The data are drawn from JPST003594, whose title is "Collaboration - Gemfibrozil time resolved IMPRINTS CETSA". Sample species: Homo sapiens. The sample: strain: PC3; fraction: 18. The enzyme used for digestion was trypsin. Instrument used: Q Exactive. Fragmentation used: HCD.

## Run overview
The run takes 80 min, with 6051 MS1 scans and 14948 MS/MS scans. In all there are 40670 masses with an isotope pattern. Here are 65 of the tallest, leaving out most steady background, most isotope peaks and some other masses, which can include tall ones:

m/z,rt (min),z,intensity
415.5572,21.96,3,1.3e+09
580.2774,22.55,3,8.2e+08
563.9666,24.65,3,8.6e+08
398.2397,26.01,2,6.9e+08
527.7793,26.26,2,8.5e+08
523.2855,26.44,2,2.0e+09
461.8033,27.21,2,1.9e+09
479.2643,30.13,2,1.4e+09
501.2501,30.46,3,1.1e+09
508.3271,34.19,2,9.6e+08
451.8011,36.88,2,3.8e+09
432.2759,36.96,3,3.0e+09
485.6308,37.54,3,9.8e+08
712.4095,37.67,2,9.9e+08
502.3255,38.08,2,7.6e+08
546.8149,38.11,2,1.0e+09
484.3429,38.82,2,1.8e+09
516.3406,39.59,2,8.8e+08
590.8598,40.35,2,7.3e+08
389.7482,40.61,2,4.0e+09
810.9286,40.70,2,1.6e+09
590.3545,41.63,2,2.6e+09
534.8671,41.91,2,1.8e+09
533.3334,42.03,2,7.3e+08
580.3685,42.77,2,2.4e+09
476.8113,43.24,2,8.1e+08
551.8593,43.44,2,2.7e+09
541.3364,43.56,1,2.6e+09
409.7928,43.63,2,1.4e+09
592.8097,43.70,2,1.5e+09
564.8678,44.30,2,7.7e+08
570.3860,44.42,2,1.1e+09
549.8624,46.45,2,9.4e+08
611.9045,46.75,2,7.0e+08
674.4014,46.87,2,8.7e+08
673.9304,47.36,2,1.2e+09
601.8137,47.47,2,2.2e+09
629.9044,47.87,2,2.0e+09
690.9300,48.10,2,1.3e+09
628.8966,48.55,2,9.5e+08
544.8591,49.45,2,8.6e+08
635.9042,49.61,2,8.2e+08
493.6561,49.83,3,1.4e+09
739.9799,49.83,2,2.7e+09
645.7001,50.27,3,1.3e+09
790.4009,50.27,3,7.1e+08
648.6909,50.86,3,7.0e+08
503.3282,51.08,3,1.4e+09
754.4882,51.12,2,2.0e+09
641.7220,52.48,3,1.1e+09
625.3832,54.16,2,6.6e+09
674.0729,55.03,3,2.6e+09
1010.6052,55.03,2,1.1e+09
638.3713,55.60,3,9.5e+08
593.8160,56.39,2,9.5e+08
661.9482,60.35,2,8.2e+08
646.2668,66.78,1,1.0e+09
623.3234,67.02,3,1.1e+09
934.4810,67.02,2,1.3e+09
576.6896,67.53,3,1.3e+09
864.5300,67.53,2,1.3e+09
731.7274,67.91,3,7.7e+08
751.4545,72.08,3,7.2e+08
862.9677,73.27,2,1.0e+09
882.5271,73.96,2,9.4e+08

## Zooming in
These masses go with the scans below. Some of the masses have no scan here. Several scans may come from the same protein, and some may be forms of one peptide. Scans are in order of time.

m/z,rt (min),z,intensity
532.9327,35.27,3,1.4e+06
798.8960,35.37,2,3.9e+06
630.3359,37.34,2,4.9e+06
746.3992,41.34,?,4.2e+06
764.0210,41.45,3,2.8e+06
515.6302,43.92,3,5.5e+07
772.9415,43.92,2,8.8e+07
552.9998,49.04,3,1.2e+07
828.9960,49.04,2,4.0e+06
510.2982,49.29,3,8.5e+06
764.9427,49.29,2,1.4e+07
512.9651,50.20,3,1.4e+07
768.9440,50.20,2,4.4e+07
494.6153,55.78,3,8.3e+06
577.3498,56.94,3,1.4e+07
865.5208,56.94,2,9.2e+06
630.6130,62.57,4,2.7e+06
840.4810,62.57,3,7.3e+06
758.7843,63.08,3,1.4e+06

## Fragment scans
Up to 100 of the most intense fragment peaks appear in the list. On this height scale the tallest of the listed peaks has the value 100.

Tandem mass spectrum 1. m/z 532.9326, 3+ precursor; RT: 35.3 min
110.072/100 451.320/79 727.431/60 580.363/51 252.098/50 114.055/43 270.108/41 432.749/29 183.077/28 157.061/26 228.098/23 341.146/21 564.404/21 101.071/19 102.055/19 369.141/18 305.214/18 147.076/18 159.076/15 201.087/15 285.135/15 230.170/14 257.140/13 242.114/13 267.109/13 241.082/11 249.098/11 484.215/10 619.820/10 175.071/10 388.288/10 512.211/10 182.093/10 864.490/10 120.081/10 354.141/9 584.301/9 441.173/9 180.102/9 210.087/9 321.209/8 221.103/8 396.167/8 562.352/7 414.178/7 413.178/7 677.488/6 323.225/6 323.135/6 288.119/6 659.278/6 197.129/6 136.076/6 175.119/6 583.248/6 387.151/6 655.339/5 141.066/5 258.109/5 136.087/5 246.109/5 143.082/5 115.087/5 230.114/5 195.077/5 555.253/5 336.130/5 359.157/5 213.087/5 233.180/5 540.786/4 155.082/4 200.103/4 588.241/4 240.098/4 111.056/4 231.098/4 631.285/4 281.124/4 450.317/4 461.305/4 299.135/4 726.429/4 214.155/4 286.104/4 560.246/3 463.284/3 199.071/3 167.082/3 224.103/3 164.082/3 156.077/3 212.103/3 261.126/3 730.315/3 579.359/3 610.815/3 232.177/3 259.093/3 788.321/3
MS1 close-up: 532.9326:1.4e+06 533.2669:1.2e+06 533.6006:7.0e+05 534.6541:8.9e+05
What each peak is:
mz,ion
451.320,y1 +K[TMTpro]
580.363,y2 +E
727.431,y3 +F
864.490,y4 +H
432.749,y4++
540.786,y6++ +SE
584.301,y7++ +S
619.820,y8++ +A
655.339,y9++ +A
114.055,b1 +[Acetyl]-A
201.087,b2 +S
288.119,b3 +S
359.157,b4 +A
562.352,y2-H2O
610.815,y8-H2O++
183.077,b2-H2O
270.108,b3-H2O
341.146,b4-H2O
115.087,internal AA-CO
141.066,internal SA-H2O
143.082,internal AA
147.076,internal SS-CO
157.061,internal SS-H2O
159.076,internal SA
175.071,internal SS
212.103,internal SAA-H2O
228.098,internal SSA-H2O
230.114,internal SAA
246.109,internal SSA
249.098,internal EH-H2O
257.140,internal HF-CO
267.109,internal EH
285.135,internal HF
336.130,internal SEH-H2O
354.141,internal SEH
396.167,internal EHF-H2O
414.178,internal EHF
441.173,internal SSEH
102.055,imm(E)
110.072,imm(H)
120.081,imm(F)
305.214,whole tag
First choice: [Acetyl]-ASSAASSEHFEK[TMTpro] (0.99)
Protein: Vesicle transport through interaction with t-SNAREs homolog 1B (VTI1B, Q9UEU0)

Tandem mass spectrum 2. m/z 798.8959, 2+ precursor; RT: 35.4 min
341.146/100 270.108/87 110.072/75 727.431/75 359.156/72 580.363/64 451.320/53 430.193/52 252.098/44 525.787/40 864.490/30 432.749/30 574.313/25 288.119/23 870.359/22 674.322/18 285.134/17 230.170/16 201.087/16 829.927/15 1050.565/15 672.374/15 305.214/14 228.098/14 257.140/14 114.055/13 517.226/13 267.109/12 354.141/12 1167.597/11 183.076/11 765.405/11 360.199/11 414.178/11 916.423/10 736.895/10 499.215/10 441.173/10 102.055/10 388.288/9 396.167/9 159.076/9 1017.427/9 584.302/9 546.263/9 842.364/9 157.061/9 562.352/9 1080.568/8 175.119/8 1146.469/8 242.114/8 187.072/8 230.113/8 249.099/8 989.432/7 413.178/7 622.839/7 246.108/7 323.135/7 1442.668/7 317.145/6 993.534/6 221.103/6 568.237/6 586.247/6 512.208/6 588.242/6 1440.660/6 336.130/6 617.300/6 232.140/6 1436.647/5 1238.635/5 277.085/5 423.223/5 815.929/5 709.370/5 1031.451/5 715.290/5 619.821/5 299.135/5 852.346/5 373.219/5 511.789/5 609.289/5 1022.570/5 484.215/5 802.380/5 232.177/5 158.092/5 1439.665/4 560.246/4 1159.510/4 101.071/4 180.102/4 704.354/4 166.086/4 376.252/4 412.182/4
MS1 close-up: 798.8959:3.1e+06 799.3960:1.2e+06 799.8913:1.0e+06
Same neutral mass as scan 1, in a different charge state and at about the same time. Shared peaks include scan 1's b3, b4, y1, y2, y3, y4, y7++ and y8++.
What each peak is:
mz,ion
451.320,y1 +K[TMTpro]
580.363,y2 +E
727.431,y3 +F
864.490,y4 +H
993.534,y5 +E
1080.568,y6 +S
1167.597,y7 +S
584.302,y7++
1238.635,y8 +A
619.821,y8++
114.055,b1 +[Acetyl]-A
201.087,b2 +S
288.119,b3 +S
359.156,b4 +A
430.193,b5 +A
517.226,b6 +S
870.359,b9 +SEH
1017.427,b10 +F
1146.469,b11 +E
562.352,y2-H2O
183.076,b2-H2O
270.108,b3-H2O
341.146,b4-H2O
412.182,b5-H2O
499.215,b6-H2O
586.247,b7-H2O
715.290,b8-H2O
852.346,b9-H2O
842.364,a9
989.432,a10
159.076,internal SA
228.098,internal SSA-H2O
230.113,internal SAA
246.108,internal SSA
249.099,internal EH-H2O
257.140,internal HF-CO
267.109,internal EH
285.134,internal HF
317.145,internal SSAA
336.130,internal SEH-H2O
354.141,internal SEH
396.167,internal EHF-H2O
414.178,internal EHF
441.173,internal SSEH
102.055,imm(E)
110.072,imm(H)
305.214,whole tag
First choice: [Acetyl]-ASSAASSEHFEK[TMTpro] (0.99)
Protein: Vesicle transport through interaction with t-SNAREs homolog 1B (VTI1B, Q9UEU0)

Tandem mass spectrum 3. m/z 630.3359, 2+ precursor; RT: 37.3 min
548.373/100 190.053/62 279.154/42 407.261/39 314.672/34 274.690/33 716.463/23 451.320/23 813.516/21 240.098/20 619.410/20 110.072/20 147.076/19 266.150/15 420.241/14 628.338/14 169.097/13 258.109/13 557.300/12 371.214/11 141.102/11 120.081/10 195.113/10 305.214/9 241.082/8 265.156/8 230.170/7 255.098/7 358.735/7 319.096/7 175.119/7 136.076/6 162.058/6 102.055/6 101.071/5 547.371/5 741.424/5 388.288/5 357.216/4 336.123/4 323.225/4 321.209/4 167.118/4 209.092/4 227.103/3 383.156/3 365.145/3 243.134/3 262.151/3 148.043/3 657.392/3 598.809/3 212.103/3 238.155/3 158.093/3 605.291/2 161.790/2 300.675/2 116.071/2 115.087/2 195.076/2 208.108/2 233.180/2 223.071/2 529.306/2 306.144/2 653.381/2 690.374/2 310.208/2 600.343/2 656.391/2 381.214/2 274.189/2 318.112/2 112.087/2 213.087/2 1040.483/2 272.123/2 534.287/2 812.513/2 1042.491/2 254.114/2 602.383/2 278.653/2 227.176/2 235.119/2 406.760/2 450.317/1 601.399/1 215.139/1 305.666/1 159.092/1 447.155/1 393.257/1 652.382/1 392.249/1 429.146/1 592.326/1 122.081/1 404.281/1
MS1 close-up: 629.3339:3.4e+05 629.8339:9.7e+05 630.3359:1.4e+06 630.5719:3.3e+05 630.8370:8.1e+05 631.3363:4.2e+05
What each peak is:
mz,ion
451.320,y1 +K[TMTpro]
548.373,y2 +P
619.410,y3 +A
716.463,y4 +P
358.735,y4++
813.516,y5 +P
407.261,y5++
190.053,b1 +[Acetyl]-M[Oxidation]
319.096,b2 +E
447.155,b3 +Q
601.399,y3-H2O
602.383,y3-NH3
255.098,b2-CH4SO
383.156,b3-CH4SO
429.146,b3-H2O
162.058,a1
266.150,internal PPA
101.071,imm(Q)
102.055,imm(E)
305.214,whole tag
First choice: [Acetyl]-M[Oxidation]EQPPAPK[TMTpro] (0.99)
Protein: Serine/threonine-protein kinase 3 (STK3, Q13188)

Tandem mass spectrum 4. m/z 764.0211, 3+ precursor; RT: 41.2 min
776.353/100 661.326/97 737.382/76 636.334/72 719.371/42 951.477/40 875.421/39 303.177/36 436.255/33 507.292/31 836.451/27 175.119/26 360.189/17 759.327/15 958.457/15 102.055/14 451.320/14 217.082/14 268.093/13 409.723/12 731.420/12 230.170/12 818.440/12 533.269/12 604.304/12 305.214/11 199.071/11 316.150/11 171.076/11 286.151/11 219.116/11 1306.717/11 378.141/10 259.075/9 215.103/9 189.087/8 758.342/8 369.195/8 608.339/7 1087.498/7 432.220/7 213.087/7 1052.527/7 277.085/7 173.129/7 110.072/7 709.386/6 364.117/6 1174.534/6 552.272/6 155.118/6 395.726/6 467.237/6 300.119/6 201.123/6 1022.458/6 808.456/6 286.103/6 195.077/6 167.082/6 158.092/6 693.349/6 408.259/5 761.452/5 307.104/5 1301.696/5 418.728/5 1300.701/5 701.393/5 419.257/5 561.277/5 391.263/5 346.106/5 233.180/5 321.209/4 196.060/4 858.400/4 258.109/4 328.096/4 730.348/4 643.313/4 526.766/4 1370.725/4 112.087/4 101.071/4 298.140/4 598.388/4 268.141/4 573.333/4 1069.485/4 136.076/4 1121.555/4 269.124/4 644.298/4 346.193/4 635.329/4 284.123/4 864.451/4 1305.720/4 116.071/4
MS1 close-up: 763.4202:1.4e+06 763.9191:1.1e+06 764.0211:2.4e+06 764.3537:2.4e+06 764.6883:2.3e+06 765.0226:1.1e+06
What each peak is:
mz,ion
175.119,y1 +R
303.177,y2 +Q
432.220,y3 +E
533.269,y4 +T
604.304,y5 +A
661.326,y6 +G
776.353,y7 +N[Deamidated]
875.421,y8 +V
1022.458,y9 +M[Oxidation]
436.255,b1 +[TMTpro]-M
507.292,b2 +A
636.334,b3 +E
737.382,b4 +T
836.451,b5 +V
951.477,b6 +D
1052.527,b7 +T
158.092,y1-NH3
286.151,y2-NH3
643.313,y6-H2O
644.298,y6-NH3
759.327,y7-NH3
858.400,y8-NH3
958.457,y9-CH4SO
1087.498,y10-CH4SO
1174.534,y11-CH4SO
719.371,b4-H2O
818.440,b5-H2O
1121.555,b8-H2O
408.259,a1
608.339,a3
709.386,a4
808.456,a5
758.342,precursor-NH3+++
171.076,internal TS-H2O
173.129,internal TV-CO
189.087,internal TS
199.071,internal DT-H2O
201.123,internal TV
215.103,internal VD
217.082,internal DT
258.109,internal EQ
259.075,internal EM[Oxidation]-H2O
277.085,internal EM[Oxidation]
298.140,internal TVD-H2O
316.150,internal TVD
346.106,internal SEM[Oxidation]-H2O
364.117,internal SEM[Oxidation]
101.071,imm(Q)
102.055,imm(E)
112.087,imm(R-NH3)
305.214,whole tag
First choice: [TMTpro]-MAETVDTSEM[Oxidation]VN[Deamidated]GATEQR (0.99)
Protein: Spectrin beta chain, non-erythrocytic 1 (SPTBN1, Q01082)

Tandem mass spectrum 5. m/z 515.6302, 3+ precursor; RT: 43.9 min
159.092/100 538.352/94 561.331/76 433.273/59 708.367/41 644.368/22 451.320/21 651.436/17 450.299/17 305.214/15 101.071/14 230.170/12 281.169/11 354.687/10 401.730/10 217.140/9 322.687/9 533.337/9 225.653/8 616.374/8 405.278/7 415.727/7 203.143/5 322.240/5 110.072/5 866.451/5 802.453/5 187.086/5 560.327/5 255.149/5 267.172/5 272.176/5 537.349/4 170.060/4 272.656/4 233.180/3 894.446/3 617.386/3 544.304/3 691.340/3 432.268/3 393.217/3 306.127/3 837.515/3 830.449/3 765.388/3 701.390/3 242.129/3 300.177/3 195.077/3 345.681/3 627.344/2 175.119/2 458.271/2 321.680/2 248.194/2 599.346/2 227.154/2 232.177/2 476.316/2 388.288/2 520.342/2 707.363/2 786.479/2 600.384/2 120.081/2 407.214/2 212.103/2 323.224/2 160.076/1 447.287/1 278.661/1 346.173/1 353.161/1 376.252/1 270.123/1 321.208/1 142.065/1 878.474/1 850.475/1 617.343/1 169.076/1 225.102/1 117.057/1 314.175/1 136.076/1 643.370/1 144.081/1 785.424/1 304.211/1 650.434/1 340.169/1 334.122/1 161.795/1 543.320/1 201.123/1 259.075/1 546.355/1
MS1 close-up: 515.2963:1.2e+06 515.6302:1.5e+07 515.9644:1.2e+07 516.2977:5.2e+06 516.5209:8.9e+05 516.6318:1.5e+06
What each peak is:
mz,ion
451.320,y1 +K[TMTpro]
538.352,y2 +S
651.436,y3 +I
837.515,y4 +W
433.273,b1 +[TMTpro]-Q
561.331,b2 +Q
708.367,b3 +M[Oxidation]
894.446,b4 +W
520.342,y2-H2O
543.320,b2-H2O
544.304,b2-NH3
644.368,b3-CH4SO
691.340,b3-NH3
830.449,b4-CH4SO
405.278,a1
533.337,a2
866.451,a4
201.123,internal IS
306.127,internal M[Oxidation]W-CO
334.122,internal M[Oxidation]W
101.071,imm(Q)
159.092,imm(W)
305.214,whole tag
First choice: [TMTpro]-QQM[Oxidation]WISK[TMTpro] (0.99)
Protein: Actin, cytoplasmic 1 (ACTB, P60709) (or a close relative)

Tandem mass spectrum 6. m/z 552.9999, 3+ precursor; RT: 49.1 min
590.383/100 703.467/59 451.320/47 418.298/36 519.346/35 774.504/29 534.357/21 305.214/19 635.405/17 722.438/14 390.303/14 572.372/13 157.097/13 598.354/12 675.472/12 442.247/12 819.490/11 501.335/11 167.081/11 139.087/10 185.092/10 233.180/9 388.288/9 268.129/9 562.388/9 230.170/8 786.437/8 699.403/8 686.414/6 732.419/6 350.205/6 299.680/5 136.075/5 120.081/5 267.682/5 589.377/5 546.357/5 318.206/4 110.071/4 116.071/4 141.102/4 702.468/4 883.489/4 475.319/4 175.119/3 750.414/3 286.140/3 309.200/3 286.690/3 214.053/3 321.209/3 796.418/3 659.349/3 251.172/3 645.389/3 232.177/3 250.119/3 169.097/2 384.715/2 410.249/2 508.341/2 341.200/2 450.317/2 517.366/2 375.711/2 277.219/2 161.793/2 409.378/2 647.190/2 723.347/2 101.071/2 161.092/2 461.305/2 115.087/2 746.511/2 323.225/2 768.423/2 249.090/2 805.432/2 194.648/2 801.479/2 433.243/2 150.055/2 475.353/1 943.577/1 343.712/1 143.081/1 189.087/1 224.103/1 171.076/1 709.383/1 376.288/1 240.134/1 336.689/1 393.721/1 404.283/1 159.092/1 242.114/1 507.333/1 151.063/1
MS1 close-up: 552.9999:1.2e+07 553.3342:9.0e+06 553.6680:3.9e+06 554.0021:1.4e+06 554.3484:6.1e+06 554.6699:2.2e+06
What each peak is:
mz,ion
451.320,y1 +K[TMTpro]
598.354,y2 +M[Oxidation]
299.680,y2++
699.403,y3 +T
350.205,y3++
786.437,y4 +S
393.721,y4++
883.489,y5 +P
442.247,y5++
418.298,b1 +[TMTpro]-I
519.346,b2 +T
590.383,b3 +A
703.467,b4 +L
774.504,b5 +A
534.357,y2-CH4SO
267.682,y2-CH4SO++
635.405,y3-CH4SO
318.206,y3-CH4SO++
341.200,y3-H2O++
722.438,y4-CH4SO
768.423,y4-H2O
384.715,y4-H2O++
819.490,y5-CH4SO
410.249,y5-CH4SO++
433.243,y5-H2O++
501.335,b2-H2O
572.372,b3-H2O
390.303,a1
562.388,a3
675.472,a4
746.511,a5
141.102,internal AP-CO
157.097,internal PS-CO
161.092,internal ST-CO
167.081,internal PS-H2O
169.097,internal AP
171.076,internal ST-H2O
185.092,internal PS
189.087,internal ST
249.090,internal TM[Oxidation]
268.129,internal PST-H2O
286.140,internal PST
305.214,whole tag
First choice: [TMTpro]-ITALAPSTM[Oxidation]K[TMTpro] (0.99)
Protein: Actin, cytoplasmic 1 (ACTB, P60709) (or a close relative)

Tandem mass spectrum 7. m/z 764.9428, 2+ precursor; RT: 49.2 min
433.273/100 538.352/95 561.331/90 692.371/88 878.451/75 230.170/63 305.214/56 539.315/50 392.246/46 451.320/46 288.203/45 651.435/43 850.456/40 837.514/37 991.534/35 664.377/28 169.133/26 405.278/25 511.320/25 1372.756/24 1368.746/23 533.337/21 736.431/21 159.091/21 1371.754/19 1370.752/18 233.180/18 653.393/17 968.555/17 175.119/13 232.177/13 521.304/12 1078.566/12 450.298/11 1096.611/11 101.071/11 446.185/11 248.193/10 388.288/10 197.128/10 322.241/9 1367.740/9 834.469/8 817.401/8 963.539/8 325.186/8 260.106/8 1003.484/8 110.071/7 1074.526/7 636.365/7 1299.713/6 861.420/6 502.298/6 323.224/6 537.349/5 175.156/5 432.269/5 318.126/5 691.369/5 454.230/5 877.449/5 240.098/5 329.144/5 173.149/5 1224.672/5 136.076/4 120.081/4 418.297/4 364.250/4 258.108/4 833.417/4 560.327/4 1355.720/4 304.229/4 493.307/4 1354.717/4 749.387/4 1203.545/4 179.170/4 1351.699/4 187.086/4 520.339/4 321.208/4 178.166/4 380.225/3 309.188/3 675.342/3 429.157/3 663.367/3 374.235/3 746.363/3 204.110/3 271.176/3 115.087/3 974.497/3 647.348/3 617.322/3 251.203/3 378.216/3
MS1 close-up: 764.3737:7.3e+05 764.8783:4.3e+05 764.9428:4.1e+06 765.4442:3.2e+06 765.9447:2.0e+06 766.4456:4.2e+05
Compared with scan 5, this peptide measures about 16.00 Da lighter. The peaks in common include scan 5's b1, b2, y1, y2, y3 and y4. Shifted by that mass: scan 5's b3 to 692.371, b4 to 878.451.
What each peak is:
mz,ion
451.320,y1 +K[TMTpro]
538.352,y2 +S
651.435,y3 +I
837.514,y4 +W
968.555,y5 +M
1096.611,y6 +Q
433.273,b1 +[TMTpro]-Q
561.331,b2 +Q
692.371,b3 +M
878.451,b4 +W
991.534,b5 +I
1078.566,b6 +S
520.339,y2-H2O
675.342,b3-NH3
861.420,b4-NH3
405.278,a1
533.337,a2
664.377,a3
850.456,a4
963.539,a5
260.106,internal QM
318.126,internal MW
446.185,internal QMW
101.071,imm(Q)
159.091,imm(W)
305.214,whole tag
First choice: [TMTpro]-QQMWISK[TMTpro] (0.99)
Protein: Actin, cytoplasmic 1 (ACTB, P60709) (or a close relative)

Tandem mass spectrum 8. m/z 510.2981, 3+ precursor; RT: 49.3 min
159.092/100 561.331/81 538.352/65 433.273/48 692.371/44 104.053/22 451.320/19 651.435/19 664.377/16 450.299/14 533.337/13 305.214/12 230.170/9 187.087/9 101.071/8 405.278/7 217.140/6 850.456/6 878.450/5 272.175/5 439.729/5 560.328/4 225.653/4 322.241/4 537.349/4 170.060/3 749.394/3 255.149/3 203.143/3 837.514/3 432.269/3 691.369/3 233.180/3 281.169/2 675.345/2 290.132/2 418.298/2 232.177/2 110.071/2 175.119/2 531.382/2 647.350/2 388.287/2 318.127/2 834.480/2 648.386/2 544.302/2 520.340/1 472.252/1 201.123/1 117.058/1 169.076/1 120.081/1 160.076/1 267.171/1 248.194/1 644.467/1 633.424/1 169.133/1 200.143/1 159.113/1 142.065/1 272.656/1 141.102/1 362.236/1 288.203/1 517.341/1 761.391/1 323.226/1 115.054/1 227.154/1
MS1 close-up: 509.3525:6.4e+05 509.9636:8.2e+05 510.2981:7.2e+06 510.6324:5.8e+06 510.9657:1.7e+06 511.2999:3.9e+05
The same neutral mass as scan 7, at another charge and at about the same time. Shared peaks include scan 7's b1, b2, b3, b4, y1, y2, y3 and y4.
What each peak is:
mz,ion
451.320,y1 +K[TMTpro]
538.352,y2 +S
651.435,y3 +I
837.514,y4 +W
433.273,b1 +[TMTpro]-Q
561.331,b2 +Q
692.371,b3 +M
878.450,b4 +W
520.340,y2-H2O
633.424,y3-H2O
544.302,b2-NH3
675.345,b3-NH3
405.278,a1
533.337,a2
664.377,a3
850.456,a4
201.123,internal IS
290.132,internal MW-CO
318.127,internal MW
101.071,imm(Q)
104.053,imm(M)
159.092,imm(W)
305.214,whole tag
First choice: [TMTpro]-QQMWISK[TMTpro] (0.99)
Protein: Actin, cytoplasmic 1 (ACTB, P60709) (or a close relative)

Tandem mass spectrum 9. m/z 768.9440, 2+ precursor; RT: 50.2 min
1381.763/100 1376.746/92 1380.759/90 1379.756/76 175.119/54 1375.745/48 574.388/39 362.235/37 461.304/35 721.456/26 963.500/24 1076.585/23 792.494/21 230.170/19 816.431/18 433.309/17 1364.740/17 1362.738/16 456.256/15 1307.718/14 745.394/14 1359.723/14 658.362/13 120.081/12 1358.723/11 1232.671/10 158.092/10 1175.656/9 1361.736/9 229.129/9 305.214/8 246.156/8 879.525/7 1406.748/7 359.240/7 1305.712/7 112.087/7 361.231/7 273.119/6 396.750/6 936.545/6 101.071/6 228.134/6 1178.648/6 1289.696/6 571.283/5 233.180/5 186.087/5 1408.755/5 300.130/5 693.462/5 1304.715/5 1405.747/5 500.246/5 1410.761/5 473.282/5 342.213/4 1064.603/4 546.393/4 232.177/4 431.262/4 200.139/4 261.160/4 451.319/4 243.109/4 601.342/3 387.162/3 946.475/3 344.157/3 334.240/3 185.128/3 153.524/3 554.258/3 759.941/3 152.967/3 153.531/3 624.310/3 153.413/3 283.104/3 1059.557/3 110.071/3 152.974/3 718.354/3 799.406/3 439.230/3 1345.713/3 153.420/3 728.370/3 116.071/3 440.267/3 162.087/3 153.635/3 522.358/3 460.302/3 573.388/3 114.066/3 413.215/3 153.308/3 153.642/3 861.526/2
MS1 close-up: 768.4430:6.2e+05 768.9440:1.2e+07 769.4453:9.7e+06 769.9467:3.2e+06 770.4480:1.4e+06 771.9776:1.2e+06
What each peak is:
mz,ion
175.119,y1 +R
246.156,y2 +A
359.240,y3 +L
473.282,y4 +N
601.342,y5 +Q
658.362,y6 +G
745.394,y7 +S
816.431,y8 +A
963.500,y9 +F
1076.585,y10 +L
1175.656,y11 +V
362.235,b1 +[TMTpro]-G
461.304,b2 +V
574.388,b3 +L
721.456,b4 +F
792.494,b5 +A
879.525,b6 +S
936.545,b7 +G
1064.603,b8 +Q
1178.648,b9 +N
158.092,y1-NH3
229.129,y2-NH3
342.213,y3-NH3
456.256,y4-NH3
728.370,y7-NH3
799.406,y8-NH3
946.475,y9-NH3
1059.557,y10-NH3
334.240,a1
433.309,a2
546.393,a3
693.462,a4
759.941,precursor-H2O++
273.119,internal SGQ
300.130,internal GQN
344.157,internal ASGQ
387.162,internal SGQN
413.215,internal GQNL
431.262,internal VLFA
101.071,imm(Q)
112.087,imm(R-NH3)
120.081,imm(F)
305.214,whole tag
First choice: [TMTpro]-GVLFASGQNLAR (0.99)
Protein: Cytosol aminopeptidase (LAP3, P28838)

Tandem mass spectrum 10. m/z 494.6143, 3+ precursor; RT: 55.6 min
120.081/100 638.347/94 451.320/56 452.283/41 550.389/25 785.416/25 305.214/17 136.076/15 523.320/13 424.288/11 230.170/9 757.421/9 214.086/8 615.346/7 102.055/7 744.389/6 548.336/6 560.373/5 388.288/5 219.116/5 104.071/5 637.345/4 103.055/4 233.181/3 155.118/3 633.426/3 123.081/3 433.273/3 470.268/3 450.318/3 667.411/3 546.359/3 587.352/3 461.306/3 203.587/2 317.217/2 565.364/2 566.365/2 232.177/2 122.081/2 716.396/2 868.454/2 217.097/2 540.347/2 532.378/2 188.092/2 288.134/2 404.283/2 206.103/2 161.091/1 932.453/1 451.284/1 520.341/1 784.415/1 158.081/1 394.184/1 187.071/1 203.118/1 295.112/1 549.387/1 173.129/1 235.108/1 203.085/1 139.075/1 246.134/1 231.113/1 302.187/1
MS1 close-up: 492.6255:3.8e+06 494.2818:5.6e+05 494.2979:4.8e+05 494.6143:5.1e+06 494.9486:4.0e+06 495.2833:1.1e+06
What each peak is:
mz,ion
451.320,y1 +K[TMTpro]
550.389,y2 +V
452.283,b1 +[TMTpro]-F
523.320,b2 +A
638.347,b3 +D
785.416,b4 +F
932.453,b5 +M[Oxidation]
532.378,y2-H2O
633.426,y3-CH4SO
868.454,b5-CH4SO
424.288,a1
757.421,a4
187.071,internal AD
295.112,internal FM[Oxidation]
120.081,imm(F)
305.214,whole tag
First choice: [TMTpro]-FADFM[Oxidation]VK[TMTpro] (0.98)
Protein: Glycine--tRNA ligase (GARS1, P41250)

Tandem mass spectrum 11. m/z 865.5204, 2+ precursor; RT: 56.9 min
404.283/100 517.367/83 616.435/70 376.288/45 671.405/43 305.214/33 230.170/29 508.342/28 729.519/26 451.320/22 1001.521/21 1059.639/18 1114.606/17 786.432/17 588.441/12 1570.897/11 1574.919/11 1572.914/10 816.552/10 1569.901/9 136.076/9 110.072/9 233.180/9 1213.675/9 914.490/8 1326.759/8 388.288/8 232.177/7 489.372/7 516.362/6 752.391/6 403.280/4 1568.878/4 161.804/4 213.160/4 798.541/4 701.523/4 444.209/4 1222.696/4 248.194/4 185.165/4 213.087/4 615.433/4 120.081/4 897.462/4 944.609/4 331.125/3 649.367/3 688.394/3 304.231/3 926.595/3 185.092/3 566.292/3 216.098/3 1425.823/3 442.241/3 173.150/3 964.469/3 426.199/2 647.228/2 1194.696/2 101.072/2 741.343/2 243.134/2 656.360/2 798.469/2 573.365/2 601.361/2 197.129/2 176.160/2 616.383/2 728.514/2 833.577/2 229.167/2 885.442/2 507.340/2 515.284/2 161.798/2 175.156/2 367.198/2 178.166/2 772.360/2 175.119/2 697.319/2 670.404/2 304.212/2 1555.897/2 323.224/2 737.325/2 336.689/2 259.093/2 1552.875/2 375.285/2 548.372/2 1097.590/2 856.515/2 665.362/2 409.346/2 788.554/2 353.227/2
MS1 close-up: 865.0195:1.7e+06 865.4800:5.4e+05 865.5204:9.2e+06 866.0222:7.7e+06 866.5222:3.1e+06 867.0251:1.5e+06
What each peak is:
mz,ion
451.320,y1 +K[TMTpro]
508.342,y2 +G
671.405,y3 +Y
786.432,y4 +D
914.490,y5 +Q
1001.521,y6 +S
1114.606,y7 +L
1213.675,y8 +V
1326.759,y9 +L
404.283,b1 +[TMTpro]-V
517.367,b2 +L
616.435,b3 +V
729.519,b4 +L
816.552,b5 +S
944.609,b6 +Q
1059.639,b7 +D
1222.696,b8 +Y
897.462,y5-NH3
798.541,b5-H2O
926.595,b6-H2O
376.288,a1
489.372,a2
588.441,a3
701.523,a4
788.554,a5
856.515,precursor-H2O++
185.165,internal LV-CO
213.160,internal LV
216.098,internal SQ
331.125,internal SQD
444.209,internal LSQD
101.072,imm(Q)
136.076,imm(Y)
305.214,whole tag
First choice: [TMTpro]-VLVLSQDYGK[TMTpro] (0.99)
Protein: Spectrin beta chain, non-erythrocytic 1 (SPTBN1, Q01082)

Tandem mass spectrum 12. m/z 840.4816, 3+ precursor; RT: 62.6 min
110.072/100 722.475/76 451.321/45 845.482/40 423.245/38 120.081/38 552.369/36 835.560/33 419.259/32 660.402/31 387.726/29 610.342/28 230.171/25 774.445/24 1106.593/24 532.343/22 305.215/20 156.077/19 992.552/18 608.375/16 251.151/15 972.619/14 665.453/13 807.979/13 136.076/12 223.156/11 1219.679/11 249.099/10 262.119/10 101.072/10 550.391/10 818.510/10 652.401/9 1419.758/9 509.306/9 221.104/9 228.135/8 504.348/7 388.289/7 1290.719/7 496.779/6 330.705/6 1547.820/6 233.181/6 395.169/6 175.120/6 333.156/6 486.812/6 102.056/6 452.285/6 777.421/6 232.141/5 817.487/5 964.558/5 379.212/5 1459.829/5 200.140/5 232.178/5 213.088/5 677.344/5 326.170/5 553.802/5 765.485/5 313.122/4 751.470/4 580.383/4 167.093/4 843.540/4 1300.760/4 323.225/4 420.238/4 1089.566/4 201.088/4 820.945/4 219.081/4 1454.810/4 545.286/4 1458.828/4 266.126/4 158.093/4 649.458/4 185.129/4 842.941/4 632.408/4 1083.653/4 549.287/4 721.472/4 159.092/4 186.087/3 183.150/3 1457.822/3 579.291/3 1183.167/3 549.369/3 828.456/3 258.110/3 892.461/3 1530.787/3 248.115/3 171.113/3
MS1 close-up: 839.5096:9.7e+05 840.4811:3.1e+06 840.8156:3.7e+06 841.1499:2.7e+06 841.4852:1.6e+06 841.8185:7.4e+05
What each peak is:
mz,ion
451.321,y1 +K[TMTpro]
552.369,y2 +T
665.453,y3 +L
722.475,y4 +G
835.560,y5 +L
972.619,y6 +H
486.812,y6++
1300.760,y9 +AEQ
419.259,b1 +[TMTpro]-N
532.343,b2 +L
660.402,b3 +Q
774.445,b4 +N
845.482,b5 +A
992.552,b6 +F
1106.593,b7 +N
1219.679,b8 +L
1290.719,b9 +A
1419.758,b10 +E
1547.820,b11 +Q
842.941,b12++ +H
1083.653,y7-NH3
828.456,b5-NH3
1089.566,b7-NH3
1530.787,b11-NH3
504.348,a2
632.408,a3
817.487,a5
964.558,a6
158.093,internal NA-CO
171.113,internal LG
185.129,internal LA
186.087,internal NA
200.140,internal NL-CO
201.088,internal AE
223.156,internal HL-CO
228.135,internal NL
251.151,internal HL
258.110,internal EQ
262.119,internal FN
266.126,internal QH
333.156,internal NAF
379.212,internal QHL
395.169,internal EQH
101.072,imm(Q)
102.056,imm(E)
110.072,imm(H)
120.081,imm(F)
305.215,whole tag
First choice: [TMTpro]-NLQNAFNLAEQHLGLTK[TMTpro] (0.99)
Protein: Spectrin beta chain, non-erythrocytic 1 (SPTBN1, Q01082)

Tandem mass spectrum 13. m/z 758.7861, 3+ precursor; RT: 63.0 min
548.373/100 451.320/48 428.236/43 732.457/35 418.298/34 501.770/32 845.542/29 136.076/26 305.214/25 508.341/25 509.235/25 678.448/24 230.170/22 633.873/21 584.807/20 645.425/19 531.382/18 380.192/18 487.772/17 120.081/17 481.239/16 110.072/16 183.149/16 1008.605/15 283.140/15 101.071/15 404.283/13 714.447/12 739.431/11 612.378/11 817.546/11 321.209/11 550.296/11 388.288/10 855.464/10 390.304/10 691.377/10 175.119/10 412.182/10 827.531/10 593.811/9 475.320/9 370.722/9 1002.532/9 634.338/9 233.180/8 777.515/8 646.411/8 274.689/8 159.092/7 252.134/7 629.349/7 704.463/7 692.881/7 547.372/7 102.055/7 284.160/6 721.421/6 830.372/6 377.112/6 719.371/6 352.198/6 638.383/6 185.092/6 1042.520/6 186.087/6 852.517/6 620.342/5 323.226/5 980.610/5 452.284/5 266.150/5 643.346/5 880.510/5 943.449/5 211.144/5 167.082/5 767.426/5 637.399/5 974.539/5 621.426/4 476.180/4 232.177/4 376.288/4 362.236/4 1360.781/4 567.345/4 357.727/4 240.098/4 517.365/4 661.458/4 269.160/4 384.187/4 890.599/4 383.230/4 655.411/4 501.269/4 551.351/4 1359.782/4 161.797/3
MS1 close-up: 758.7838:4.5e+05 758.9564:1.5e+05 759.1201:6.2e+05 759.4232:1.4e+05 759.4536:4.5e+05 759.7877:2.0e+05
What each peak is:
mz,ion
451.320,y1 +K[TMTpro]
508.341,y2 +G
621.426,y3 +L
678.448,y4 +G
777.515,y5 +V
890.599,y6 +L
362.236,b1 +[TMTpro]-G
475.320,b2 +L
612.378,b3 +H
370.722,b4++ +Q
855.464,b5 +D
428.236,b5++
1002.532,b6 +F
501.770,b6++
550.296,b7++ +P
593.811,b8++ +S
643.346,b9++ +V
692.881,b10++ +V
584.807,b8-H2O++
634.338,b9-H2O++
974.539,a6
266.150,internal PSV-H2O
284.160,internal PSV
383.230,internal PSVV
101.071,imm(Q)
110.072,imm(H)
120.081,imm(F)
305.214,whole tag
First choice: [TMTpro]-GLHQDFPSVVLVGLGK[TMTpro] (0.99)
Protein: Cytosol aminopeptidase (LAP3, P28838)

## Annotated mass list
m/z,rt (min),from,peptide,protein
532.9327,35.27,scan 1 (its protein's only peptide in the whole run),[Acetyl]-ASSAASSEHFEK[TMTpro],VTI1B (rests on one peptide)
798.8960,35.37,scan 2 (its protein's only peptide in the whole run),[Acetyl]-ASSAASSEHFEK[TMTpro],VTI1B (rests on one peptide)
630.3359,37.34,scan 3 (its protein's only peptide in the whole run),[Acetyl]-M[Oxidation]EQPPAPK[TMTpro],STK3 (rests on one peptide)
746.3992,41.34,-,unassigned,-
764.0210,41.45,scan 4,[TMTpro]-MAETVDTSEM[Oxidation]VN[Deamidated]GATEQR,SPTBN1
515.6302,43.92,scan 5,[TMTpro]-QQM[Oxidation]WISK[TMTpro],ACTB (or a close relative)
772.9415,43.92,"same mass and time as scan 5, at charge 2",[TMTpro]-QQM[Oxidation]WISK[TMTpro],ACTB (or a close relative)
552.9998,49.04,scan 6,[TMTpro]-ITALAPSTM[Oxidation]K[TMTpro],ACTB (or a close relative)
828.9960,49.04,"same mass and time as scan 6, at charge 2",[TMTpro]-ITALAPSTM[Oxidation]K[TMTpro],ACTB (or a close relative)
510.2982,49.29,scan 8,[TMTpro]-QQMWISK[TMTpro],ACTB (or a close relative)
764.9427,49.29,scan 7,[TMTpro]-QQMWISK[TMTpro],ACTB (or a close relative)
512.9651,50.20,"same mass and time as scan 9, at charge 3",[TMTpro]-GVLFASGQNLAR,LAP3
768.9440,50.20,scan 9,[TMTpro]-GVLFASGQNLAR,LAP3
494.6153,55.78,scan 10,[TMTpro]-FADFM[Oxidation]VK[TMTpro],GARS1
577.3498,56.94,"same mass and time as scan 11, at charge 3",[TMTpro]-VLVLSQDYGK[TMTpro],SPTBN1
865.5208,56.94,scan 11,[TMTpro]-VLVLSQDYGK[TMTpro],SPTBN1
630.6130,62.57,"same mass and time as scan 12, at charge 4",[TMTpro]-NLQNAFNLAEQHLGLTK[TMTpro],SPTBN1
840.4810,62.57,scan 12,[TMTpro]-NLQNAFNLAEQHLGLTK[TMTpro],SPTBN1
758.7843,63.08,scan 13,[TMTpro]-GLHQDFPSVVLVGLGK[TMTpro],LAP3

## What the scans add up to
- Scans 4, 11 and 12: 3 peptides of Spectrin beta chain, non-erythrocytic 1 (SPTBN1, Q01082). These scans cover residues 233-249, 549-558 and 2141-2158 of its 2364 residues.
- Scans 5, 6, 7 and 8: 2 peptides of Actin, cytoplasmic 1 (ACTB, P60709). These scans cover residues 317-326 and 353-359 of its 375 residues. Each could also come from a close relative.
- Scans 9 and 13: 2 peptides of Cytosol aminopeptidase (LAP3, P28838). These scans cover residues 88-103 and 189-200 of its 519 residues.